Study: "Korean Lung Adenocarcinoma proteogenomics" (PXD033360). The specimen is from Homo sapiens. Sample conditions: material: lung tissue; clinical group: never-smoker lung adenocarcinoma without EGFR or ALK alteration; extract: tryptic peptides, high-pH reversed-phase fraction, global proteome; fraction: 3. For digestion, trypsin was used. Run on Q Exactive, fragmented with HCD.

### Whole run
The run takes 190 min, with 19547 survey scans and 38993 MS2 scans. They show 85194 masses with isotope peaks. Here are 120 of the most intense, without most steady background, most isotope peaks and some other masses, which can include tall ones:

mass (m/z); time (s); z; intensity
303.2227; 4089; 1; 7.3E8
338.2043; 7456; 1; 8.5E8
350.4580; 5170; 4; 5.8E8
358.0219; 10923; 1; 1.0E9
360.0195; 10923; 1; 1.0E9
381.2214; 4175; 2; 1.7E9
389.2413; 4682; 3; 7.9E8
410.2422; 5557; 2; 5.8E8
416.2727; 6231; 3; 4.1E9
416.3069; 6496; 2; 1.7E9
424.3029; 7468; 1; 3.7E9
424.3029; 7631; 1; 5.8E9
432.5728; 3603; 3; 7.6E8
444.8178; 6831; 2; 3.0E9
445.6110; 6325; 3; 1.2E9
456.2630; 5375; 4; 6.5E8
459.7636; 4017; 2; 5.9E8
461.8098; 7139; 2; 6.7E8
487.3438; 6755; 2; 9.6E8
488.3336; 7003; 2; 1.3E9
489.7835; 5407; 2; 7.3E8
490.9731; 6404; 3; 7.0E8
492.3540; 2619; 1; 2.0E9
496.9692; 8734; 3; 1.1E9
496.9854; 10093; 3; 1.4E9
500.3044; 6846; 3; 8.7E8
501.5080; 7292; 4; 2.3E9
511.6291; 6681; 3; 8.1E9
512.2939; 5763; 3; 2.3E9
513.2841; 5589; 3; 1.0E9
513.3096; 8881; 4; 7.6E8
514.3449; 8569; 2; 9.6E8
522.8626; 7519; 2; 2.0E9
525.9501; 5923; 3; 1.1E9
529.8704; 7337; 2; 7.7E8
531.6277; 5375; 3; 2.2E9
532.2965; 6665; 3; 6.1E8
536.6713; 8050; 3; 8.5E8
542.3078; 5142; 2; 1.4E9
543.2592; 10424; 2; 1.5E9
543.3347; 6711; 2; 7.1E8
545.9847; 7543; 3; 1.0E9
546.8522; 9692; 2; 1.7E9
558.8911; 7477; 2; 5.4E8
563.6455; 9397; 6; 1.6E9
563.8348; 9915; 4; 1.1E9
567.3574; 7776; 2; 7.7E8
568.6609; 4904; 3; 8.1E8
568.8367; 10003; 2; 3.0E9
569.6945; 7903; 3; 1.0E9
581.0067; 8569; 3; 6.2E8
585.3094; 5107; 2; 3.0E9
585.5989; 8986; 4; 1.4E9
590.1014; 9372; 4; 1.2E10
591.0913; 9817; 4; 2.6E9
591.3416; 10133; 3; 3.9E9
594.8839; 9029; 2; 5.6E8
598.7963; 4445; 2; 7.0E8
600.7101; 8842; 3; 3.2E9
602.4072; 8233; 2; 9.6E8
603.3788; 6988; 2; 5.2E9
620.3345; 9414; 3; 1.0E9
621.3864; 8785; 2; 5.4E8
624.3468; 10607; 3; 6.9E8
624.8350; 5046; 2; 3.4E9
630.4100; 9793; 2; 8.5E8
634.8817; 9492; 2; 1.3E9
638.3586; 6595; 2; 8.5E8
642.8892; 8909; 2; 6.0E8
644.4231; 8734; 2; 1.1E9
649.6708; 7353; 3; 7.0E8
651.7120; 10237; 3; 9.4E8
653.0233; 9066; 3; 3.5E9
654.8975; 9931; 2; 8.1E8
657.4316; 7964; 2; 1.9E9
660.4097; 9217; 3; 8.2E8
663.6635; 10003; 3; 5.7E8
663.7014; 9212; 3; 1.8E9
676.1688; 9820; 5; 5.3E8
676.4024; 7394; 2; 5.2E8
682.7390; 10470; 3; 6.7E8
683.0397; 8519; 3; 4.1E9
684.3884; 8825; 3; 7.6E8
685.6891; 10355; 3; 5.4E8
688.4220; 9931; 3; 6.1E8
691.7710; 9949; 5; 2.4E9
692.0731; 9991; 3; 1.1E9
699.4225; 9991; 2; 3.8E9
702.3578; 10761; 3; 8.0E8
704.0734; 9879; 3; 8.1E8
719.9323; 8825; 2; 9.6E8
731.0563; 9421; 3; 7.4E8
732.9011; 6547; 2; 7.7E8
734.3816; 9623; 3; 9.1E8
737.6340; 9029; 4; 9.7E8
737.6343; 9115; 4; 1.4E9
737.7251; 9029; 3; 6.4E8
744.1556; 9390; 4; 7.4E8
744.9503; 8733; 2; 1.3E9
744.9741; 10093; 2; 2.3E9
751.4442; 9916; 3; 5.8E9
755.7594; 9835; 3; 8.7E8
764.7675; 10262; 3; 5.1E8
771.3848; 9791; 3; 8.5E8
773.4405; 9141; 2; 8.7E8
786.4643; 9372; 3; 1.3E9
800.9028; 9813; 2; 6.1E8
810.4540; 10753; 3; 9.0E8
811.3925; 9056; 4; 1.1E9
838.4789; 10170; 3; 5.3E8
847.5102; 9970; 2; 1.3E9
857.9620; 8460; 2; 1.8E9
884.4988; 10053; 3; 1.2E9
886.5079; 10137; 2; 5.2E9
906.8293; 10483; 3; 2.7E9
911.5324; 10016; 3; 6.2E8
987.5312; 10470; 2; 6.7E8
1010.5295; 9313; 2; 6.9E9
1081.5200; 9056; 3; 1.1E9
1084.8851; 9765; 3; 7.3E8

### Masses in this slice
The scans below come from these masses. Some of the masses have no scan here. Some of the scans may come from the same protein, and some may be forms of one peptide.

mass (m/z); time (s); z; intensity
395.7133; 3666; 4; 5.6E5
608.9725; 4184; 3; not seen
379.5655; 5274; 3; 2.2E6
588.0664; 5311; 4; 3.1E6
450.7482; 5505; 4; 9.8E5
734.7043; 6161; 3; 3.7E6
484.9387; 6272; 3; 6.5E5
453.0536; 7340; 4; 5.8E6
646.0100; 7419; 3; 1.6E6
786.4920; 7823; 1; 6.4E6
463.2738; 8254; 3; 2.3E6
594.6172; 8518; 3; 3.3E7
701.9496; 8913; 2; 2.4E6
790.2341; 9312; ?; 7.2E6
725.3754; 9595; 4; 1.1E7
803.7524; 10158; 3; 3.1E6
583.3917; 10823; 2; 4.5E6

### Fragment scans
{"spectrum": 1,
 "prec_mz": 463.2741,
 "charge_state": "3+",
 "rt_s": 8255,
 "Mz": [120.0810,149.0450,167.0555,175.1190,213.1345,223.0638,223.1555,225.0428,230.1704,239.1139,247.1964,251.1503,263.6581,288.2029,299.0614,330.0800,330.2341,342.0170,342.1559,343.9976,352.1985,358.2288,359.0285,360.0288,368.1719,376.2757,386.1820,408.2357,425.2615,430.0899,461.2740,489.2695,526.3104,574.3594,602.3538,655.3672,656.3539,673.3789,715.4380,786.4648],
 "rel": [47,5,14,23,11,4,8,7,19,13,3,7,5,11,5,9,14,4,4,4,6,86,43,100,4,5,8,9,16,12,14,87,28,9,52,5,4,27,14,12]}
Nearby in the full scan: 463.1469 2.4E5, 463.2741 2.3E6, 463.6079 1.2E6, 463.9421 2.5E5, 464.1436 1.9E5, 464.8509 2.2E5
Best hit: (tmt)-QMLLFTHIR
P(correct): 99%
Alternatives: none
Protein: E3 ubiquitin-protein ligase HUWE1 (HUWE1, Q7Z6Z7)
Identified fragments:
489.2695  b2
358.2288  b1
602.3538  b3
120.0810  Imm-F
526.3104  y4
673.3789  y5
175.1190  y1
230.1704  tag ion
425.2615  y3
330.2341  a1
461.2740  a2
715.4380  b4
239.1139  internal TH
786.4648  y6
288.2029  y2
213.1345  y3++
408.2357  y3-NH3
574.3594  a3
386.1820  internal FTH
223.1555  internal HI-CO
251.1503  internal HI
352.1985  internal THI
655.3672  y5-H2O
263.6581  y4++
368.1719  internal FTH-H2O
656.3539  y5-NH3

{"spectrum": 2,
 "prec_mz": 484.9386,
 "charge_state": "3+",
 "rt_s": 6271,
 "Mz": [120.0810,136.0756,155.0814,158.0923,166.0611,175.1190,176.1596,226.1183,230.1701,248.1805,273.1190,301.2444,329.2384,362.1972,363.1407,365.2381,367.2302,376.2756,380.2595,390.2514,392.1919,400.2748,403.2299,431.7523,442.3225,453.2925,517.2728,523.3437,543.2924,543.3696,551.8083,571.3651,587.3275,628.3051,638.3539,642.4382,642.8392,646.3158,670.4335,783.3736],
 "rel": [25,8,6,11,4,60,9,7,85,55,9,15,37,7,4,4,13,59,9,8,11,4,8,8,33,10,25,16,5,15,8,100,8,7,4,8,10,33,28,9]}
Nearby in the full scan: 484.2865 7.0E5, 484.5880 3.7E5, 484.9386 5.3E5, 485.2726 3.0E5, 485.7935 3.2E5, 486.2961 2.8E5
Best hit: (tmt)-VLEVHENLDR
P(correct): 99%
Alternatives: none
Protein: Coiled-coil domain-containing protein 85C (CCDC85C, A6NKD9)
Identified fragments:
571.3651  b3
230.1701  tag ion
175.1190  y1
329.2384  b1
646.3158  y5
442.3225  b2
670.4335  b4
517.2728  y4
301.2444  a1
543.3696  a3
392.1919  y6++
158.0923  y1-NH3
783.3736  y6
273.1190  y2-NH3
403.2299  y3
642.4382  a4
628.3051  y5-H2O

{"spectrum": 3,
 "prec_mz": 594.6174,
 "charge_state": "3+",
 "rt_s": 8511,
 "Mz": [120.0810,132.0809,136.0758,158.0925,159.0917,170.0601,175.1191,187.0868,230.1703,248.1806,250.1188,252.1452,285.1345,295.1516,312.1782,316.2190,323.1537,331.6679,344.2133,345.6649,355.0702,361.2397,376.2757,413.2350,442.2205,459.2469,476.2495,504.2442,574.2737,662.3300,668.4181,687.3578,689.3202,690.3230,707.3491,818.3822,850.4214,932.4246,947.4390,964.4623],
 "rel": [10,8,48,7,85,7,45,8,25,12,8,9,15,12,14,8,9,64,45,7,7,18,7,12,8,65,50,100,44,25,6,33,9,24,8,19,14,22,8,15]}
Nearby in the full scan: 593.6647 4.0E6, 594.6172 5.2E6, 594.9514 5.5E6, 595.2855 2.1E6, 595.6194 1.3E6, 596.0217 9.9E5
Best hit: (tmt)-NC(cam)WQNYLDFHR
P(correct): 99%
Alternatives: none
Protein: Cytochrome c oxidase subunit 6B1 (COX6B1, P14854)
Identified fragments:
504.2442  b2
159.0917  Imm-W
459.2469  y3
476.2495  a2
136.0758  Imm-Y
344.2133  b1
175.1191  y1
574.2737  y4
687.3578  y5
230.1703  tag ion
662.3300  a3
690.3230  b3
932.4246  b5
818.3822  b4
285.1345  internal FH
964.4623  y7
312.1782  y2
850.4214  y6
295.1516  y2-NH3
120.0810  Imm-F
947.4390  y7-NH3
442.2205  y3-NH3
316.2190  a1
158.0925  y1-NH3

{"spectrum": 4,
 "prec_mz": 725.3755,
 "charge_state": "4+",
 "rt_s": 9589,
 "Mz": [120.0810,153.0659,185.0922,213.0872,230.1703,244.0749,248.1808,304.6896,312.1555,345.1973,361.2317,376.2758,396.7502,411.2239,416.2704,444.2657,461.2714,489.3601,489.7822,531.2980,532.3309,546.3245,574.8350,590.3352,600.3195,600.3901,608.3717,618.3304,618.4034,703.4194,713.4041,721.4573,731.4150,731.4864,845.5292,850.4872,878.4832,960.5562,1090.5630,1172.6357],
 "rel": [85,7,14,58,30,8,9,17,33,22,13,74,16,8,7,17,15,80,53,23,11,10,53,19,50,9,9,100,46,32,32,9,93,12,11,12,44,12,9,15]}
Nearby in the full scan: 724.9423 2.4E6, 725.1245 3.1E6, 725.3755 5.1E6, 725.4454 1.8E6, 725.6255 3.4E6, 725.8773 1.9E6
Best hit: (tmt)-DVSSLFPDVVNC(cam)M(ox)QTDNLELK(tmt)
P(correct): 90%
Alternatives: none
Protein: AP-2 complex subunit beta (AP2B1, P63010)
Identified fragments:
618.3304  b4
731.4150  b5
120.0810  Imm-F
489.3601  y2
376.2758  y1
213.0872  internal PD
600.3195  b4-H2O
618.4034  y3
878.4832  b6
312.1555  internal PDV
713.4041  b5-H2O
703.4194  a5
230.1703  tag ion
531.2980  b3
345.1973  b1
590.3352  a4
444.2657  b2
1172.6357  y8-NH3
185.0922  internal PD-CO
960.5562  y6
731.4864  y4
850.4872  a6
845.5292  y5
600.3901  y3-H2O
1090.5630  b8
411.2239  internal PDVV
416.2704  a2

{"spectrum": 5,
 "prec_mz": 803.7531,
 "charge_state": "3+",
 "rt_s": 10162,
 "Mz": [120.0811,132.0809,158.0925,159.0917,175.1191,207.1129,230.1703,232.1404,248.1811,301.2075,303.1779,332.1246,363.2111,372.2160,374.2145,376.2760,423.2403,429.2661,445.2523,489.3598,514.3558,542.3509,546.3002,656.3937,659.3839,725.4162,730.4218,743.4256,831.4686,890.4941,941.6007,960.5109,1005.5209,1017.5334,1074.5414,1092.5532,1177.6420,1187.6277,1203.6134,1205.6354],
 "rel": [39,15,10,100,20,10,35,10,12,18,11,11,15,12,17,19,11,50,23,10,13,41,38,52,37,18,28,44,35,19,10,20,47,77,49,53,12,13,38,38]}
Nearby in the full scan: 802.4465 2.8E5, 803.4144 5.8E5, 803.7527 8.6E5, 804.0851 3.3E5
Best hit: (tmt)-AQINSFDSLWGETALTAAAGR isolated at M+1
P(correct): 99%
Alternatives: none
Protein: Protein TANC2 (TANC2, Q9HCD6)
Identified fragments:
159.0917  Imm-W
1017.5334  y11
1092.5532  b8
656.3937  b4
429.2661  b2
1074.5414  b8-H2O
1005.5209  b7
743.4256  b5
542.3509  b3
120.0811  Imm-F
1203.6134  y12
546.3002  y6
1205.6354  b9
659.3839  y7
230.1703  tag ion
831.4686  y9
730.4218  y8
445.2523  y5
960.5109  y10
175.1191  y1
890.4941  b6
301.2075  b1
725.4162  b5-H2O
374.2145  y4
1187.6277  b9-H2O
514.3558  a3
1177.6420  a9
303.1779  y3
158.0925  y1-NH3
232.1404  y2

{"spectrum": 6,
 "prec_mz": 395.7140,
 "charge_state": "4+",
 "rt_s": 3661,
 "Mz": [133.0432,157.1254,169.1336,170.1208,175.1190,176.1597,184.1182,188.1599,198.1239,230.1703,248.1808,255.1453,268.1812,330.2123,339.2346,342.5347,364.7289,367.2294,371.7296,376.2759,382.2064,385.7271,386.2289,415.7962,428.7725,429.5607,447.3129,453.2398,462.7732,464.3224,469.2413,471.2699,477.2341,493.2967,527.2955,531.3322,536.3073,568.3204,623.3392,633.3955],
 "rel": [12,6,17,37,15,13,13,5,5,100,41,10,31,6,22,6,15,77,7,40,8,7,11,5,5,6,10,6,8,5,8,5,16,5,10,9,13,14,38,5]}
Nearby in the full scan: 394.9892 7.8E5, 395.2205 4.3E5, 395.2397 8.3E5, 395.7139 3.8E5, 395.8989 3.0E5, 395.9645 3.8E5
Best hit: (tmt)-HC(cam)ESLRPGAAPR
P(correct): 99%
Alternatives: none
Protein: Cytochrome P450 1B1 (CYP1B1, Q16678)
Identified fragments:
230.1703  tag ion
367.2294  b1
339.2346  a1
175.1190  y1
568.3204  y6
184.1182  b1++
133.0432  Imm-C(cam)
527.2955  y10++
255.1453  y2-NH3
469.2413  b11+++
462.7732  y9++
471.2699  y5

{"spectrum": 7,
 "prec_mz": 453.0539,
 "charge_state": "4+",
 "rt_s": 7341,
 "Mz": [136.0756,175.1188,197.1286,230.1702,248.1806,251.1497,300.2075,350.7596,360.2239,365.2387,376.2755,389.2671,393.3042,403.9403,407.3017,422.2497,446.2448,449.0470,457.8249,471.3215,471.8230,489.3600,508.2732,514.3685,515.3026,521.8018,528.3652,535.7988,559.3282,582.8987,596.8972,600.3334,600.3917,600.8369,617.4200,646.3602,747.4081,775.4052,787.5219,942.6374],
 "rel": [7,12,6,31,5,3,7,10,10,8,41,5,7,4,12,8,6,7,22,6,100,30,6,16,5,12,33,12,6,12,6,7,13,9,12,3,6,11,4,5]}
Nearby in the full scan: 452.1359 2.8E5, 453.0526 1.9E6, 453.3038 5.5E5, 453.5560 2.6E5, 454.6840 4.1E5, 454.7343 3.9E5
Best hit: (tmt)-IK(tmt)LELHQLK(tmt)
P(correct): 99%
Alternatives: none
Protein: Mitochondrial calcium uniporter regulator 1 (MCUR1, Q96AQ8)
Identified fragments:
471.8230  b4++
376.2755  y1
528.3652  b5++
230.1702  tag ion
489.3600  y2
600.3917  y3-NH3
617.4200  y3
407.3017  b3++
350.7596  b2++
596.8972  b6++
942.6374  b4
251.1497  internal LH

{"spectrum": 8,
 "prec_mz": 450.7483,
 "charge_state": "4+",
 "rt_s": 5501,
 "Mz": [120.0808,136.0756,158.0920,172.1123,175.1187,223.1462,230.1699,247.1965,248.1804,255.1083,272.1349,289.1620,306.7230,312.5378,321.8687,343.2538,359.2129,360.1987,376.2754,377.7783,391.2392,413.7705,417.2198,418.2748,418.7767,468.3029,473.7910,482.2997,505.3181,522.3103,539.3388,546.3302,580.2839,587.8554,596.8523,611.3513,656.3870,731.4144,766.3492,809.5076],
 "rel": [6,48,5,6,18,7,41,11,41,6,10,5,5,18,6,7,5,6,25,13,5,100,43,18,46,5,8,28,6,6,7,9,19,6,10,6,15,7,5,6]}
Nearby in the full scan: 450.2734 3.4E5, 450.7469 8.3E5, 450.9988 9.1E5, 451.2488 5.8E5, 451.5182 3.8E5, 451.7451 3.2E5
Best hit: (tmt)-IIRVDHAGEYGANR
P(correct): 99%
Alternatives: none
Protein: NADPH-dependent 3-demethoxyubiquinone 3-hydroxylase, mitochondrial (COQ7, Q99807)
Identified fragments:
413.7705  b5++
136.0756  Imm-Y
417.2198  y4
230.1699  tag ion
482.2997  b6++
580.2839  y5
175.1187  y1
272.1349  y2-NH3
546.3302  b8++
473.7910  b6-NH3++
343.2538  b1
321.8687  b6+++
360.1987  y3
809.5076  b5-NH3
766.3492  y7
289.1620  y2
306.7230  b3++
158.0920  y1-NH3

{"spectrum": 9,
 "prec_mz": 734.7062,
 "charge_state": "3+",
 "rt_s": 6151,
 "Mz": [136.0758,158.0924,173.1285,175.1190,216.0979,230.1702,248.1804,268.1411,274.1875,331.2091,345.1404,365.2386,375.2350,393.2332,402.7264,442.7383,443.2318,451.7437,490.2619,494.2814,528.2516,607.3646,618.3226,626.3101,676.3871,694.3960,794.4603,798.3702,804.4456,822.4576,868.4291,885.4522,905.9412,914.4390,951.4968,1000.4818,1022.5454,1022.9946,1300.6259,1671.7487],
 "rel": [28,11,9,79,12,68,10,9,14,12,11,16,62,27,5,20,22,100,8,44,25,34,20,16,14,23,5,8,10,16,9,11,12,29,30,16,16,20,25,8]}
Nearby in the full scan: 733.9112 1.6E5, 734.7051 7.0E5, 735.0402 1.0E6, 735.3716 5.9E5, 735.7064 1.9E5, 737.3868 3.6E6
Best hit: (tmt)-YTISQEAYDQRQDTVR
P(correct): 99%
Alternatives: none
Protein: Tubulin-folding cofactor B (TBCB, Q99426)
Identified fragments:
451.7437  y7++
175.1190  y1
230.1702  tag ion
375.2350  y3
494.2814  b2
607.3646  b3
951.4968  b6
914.4390  b13++
136.0758  Imm-Y
393.2332  b1
1300.6259  b9
528.2516  internal DQRQ
694.3960  b4
443.2318  y7-NH3++
618.3226  y5
442.7383  y7-H2O++
1000.4818  y8-NH3
626.3101  y10++
365.2386  a1
822.4576  b5
676.3871  b4-H2O
274.1875  y2
216.0979  internal SQ
158.0924  y1-NH3
885.4522  y7-NH3
345.1404  internal SQE
804.4456  b5-H2O
490.2619  y4
798.3702  y13++
794.4603  a5

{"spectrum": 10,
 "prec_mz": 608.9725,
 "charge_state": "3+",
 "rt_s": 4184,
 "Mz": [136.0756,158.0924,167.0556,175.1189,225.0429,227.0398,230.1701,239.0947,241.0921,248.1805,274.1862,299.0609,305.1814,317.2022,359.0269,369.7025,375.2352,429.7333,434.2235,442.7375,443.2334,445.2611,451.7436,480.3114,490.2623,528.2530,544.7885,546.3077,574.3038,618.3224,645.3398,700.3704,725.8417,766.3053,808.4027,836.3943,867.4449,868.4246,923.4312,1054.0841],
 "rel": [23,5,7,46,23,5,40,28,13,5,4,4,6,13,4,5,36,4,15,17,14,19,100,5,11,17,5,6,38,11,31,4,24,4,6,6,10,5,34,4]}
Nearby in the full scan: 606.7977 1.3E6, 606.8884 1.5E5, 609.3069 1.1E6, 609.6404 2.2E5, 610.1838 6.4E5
Against scan 9, this peptide measures about 377.20 Da lighter. Shared peaks include scan 9's y1, y2, y3, y4, y5 and y7++. Moved by the same mass, divided by the ion's charge: scan 9's b4 to 317.2022 (b1 here), b5 to 445.2611 (b2 here), b6 to 574.3038 (b3 here), b9 to 923.4312 (b6 here), b13++ to 725.8417 (b10++ here).
Best hit: (tmt)-SQEAYDQRQDTVR
P(correct): 99%
Alternatives: none
Protein: Tubulin-folding cofactor B (TBCB, Q99426)
Identified fragments:
451.7436  y7++
175.1189  y1
230.1701  tag ion
574.3038  b3
375.2352  y3
923.4312  b6
645.3398  b4
725.8417  b10++
136.0756  Imm-Y
445.2611  b2
528.2530  internal DQRQ
442.7375  y7-H2O++
443.2334  y7-NH3++
317.2022  b1
490.2623  y4
618.3224  y5
546.3077  a3
808.4027  b5
158.0924  y1-NH3
274.1862  y2

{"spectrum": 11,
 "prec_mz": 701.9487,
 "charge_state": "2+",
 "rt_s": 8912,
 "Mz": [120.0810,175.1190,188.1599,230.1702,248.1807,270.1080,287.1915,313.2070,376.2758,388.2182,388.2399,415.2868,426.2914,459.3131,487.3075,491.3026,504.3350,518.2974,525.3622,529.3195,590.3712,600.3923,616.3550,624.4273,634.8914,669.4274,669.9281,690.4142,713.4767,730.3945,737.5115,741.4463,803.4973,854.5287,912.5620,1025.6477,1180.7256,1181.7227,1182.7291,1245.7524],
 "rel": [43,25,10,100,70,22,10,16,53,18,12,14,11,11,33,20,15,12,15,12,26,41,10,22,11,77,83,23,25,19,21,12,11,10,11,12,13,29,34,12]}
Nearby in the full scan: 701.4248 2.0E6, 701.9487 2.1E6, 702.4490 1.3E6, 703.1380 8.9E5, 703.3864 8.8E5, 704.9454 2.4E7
Best hit: (tmt)-GTVLIWQK(tmt)
P(correct): 90%
Alternatives: none
Protein: Probable tRNA(His) guanylyltransferase (THG1L, Q9NWX6)
Identified fragments:
230.1702  tag ion
376.2758  y1
600.3923  b4
487.3075  b3
713.4767  b5
690.4142  y3
504.3350  y2
388.2399  b2
803.4973  y4
459.3131  a3
287.1915  b1

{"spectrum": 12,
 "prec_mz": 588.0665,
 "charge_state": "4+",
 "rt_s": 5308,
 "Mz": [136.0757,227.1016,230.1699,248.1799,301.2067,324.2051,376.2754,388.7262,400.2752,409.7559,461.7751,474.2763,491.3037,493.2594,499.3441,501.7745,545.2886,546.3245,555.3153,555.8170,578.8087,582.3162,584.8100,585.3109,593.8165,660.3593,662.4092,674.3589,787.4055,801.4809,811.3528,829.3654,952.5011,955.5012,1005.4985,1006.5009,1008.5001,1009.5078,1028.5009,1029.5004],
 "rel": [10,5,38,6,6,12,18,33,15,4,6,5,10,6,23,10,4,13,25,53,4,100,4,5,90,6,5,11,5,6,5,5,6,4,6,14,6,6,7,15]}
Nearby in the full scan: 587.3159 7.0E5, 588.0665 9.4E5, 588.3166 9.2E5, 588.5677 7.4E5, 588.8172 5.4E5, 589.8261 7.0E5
Best hit: (tmt)-AVVYRETDPSPEERDK(tmt)
P(correct): 99%
Alternatives: none
Protein: Band 4.1-like protein 1 (EPB41L1, Q9H4G0)
Identified fragments:
582.3162  b8++
593.8165  y8++
230.1699  tag ion
388.7262  y4++
499.3441  b3
376.2754  y1
400.2752  b2
324.2051  y3++
674.3589  b10++
136.0757  Imm-Y
491.3037  y2
501.7745  y6++
301.2067  b1
493.2594  y6-NH3++
801.4809  b5-NH3
585.3109  y8-H2O++ 13C
662.4092  b4
787.4055  b12++
474.2763  b6++
227.1016  internal PE
545.2886  y7++
584.8100  y8-H2O++
409.7559  b5++

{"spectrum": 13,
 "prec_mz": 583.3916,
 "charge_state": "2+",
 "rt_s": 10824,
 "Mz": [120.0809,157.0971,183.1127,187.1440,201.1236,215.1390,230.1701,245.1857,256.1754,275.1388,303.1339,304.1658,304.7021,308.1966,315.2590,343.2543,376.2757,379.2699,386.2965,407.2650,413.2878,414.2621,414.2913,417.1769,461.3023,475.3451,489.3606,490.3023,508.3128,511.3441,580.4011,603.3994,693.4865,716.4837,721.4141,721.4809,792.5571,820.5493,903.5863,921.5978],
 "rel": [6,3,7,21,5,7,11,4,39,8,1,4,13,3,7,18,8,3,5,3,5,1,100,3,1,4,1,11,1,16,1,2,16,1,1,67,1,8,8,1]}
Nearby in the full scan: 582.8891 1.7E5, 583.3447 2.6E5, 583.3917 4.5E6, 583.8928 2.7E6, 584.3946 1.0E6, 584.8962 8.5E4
Best hit: (tmt)-LAPPLVTLL
P(correct): 99%
Alternatives: none
Protein: AP-2 complex subunit beta (AP2B1, P63010) (or a close relative)
Identified fragments:
414.2913  b2
721.4809  b5
187.1440  internal TL-CO
343.2543  b1
511.3441  b3
693.4865  a5
230.1701  tag ion
903.5863  b7-H2O
820.5493  b6
315.2590  a1
183.1127  internal VT-H2O
215.1390  internal TL
201.1236  internal VT
386.2965  a2
245.1857  y2
407.2650  internal PPLV
308.1966  internal PPL
792.5571  a6
921.5978  b7
508.3128  internal PPLVT

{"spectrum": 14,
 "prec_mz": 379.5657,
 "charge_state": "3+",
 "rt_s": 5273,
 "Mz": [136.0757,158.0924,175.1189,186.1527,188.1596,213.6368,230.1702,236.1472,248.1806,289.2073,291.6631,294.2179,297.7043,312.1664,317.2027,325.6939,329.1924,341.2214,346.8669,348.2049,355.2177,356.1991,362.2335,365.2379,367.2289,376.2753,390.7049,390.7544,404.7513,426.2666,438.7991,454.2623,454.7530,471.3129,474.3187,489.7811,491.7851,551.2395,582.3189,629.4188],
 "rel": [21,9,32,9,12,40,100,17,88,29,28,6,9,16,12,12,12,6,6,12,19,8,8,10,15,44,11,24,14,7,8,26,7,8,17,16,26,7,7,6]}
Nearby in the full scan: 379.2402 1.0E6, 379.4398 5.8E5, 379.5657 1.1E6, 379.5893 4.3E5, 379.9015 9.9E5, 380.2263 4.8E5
Best hit: no peptide assigned

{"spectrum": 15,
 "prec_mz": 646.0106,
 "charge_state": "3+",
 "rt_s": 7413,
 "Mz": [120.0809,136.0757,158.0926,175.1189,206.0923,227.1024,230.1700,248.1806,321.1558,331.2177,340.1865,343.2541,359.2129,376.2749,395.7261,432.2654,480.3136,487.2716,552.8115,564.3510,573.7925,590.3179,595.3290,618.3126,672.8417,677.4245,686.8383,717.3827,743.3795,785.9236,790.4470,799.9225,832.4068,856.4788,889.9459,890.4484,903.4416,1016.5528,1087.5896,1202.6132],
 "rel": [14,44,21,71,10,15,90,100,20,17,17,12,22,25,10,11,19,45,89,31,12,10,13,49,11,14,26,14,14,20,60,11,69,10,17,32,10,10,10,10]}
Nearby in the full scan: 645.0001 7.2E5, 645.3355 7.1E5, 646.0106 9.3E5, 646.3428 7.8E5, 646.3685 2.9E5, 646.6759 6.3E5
Best hit: (tmt)-EQMVDASRPELLYR
P(correct): 99%
Alternatives: none
Protein: Alpha-1,3-mannosyl-glycoprotein 2-beta-N-acetylglucosaminyltransferase (MGAT1, P26572)
Identified fragments:
230.1700  tag ion
552.8115  y9++
175.1189  y1
832.4068  b5
790.4470  y6
618.3126  b3
487.2716  b2
136.0757  Imm-Y
564.3510  y4
686.8383  b10++
359.2129  b1
158.0926  y1-NH3
321.1558  y2-NH3
340.1865  internal PEL
331.2177  a1
227.1024  internal PE
743.3795  b11++
717.3827  b4
573.7925  b8++
799.9225  b12++
1202.6132  y10-NH3
1087.5896  y9-NH3
903.4416  b6
590.3179  a3
1016.5528  y8-NH3
395.7261  y6++

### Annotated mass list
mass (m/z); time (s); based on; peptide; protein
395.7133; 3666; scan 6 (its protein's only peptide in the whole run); (tmt)-HC(cam)ESLRPGAAPR; CYP1B1 (rests on one peptide)
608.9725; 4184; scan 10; (tmt)-SQEAYDQRQDTVR; TBCB
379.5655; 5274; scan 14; no label; -
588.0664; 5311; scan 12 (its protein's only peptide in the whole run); (tmt)-AVVYRETDPSPEERDK(tmt); EPB41L1 (rests on one peptide)
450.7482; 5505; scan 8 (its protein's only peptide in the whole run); (tmt)-IIRVDHAGEYGANR; COQ7 (rests on one peptide)
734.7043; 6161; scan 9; (tmt)-YTISQEAYDQRQDTVR; TBCB
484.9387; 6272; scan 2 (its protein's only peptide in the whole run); (tmt)-VLEVHENLDR; CCDC85C (rests on one peptide)
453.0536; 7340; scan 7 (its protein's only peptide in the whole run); (tmt)-IK(tmt)LELHQLK(tmt); MCUR1 (rests on one peptide)
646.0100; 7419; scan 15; (tmt)-EQMVDASRPELLYR; MGAT1
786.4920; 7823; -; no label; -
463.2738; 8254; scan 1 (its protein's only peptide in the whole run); (tmt)-QMLLFTHIR; HUWE1 (rests on one peptide)
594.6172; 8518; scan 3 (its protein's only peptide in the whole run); (tmt)-NC(cam)WQNYLDFHR; COX6B1 (rests on one peptide)
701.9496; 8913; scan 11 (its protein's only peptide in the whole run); (tmt)-GTVLIWQK(tmt); THG1L (rests on one peptide)
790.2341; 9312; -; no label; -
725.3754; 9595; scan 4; (tmt)-DVSSLFPDVVNC(cam)M(ox)QTDNLELK(tmt); AP2B1
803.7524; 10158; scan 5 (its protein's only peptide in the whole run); (tmt)-AQINSFDSLWGETALTAAAGR isolated at M+1; TANC2 (rests on one peptide)
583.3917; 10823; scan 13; (tmt)-LAPPLVTLL; AP2B1 (or a close relative)

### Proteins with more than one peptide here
- Scans 4 and 13: 2 peptides of AP-2 complex subunit beta (AP2B1, P63010). These scans cover residues 46-66 and 284-292 of its 937 residues. 1 of the peptides could also come from a close relative.
- Scans 9 and 10: 2 peptides of Tubulin-folding cofactor B (TBCB, Q99426). These scans cover residues 107-122 of its 244 residues.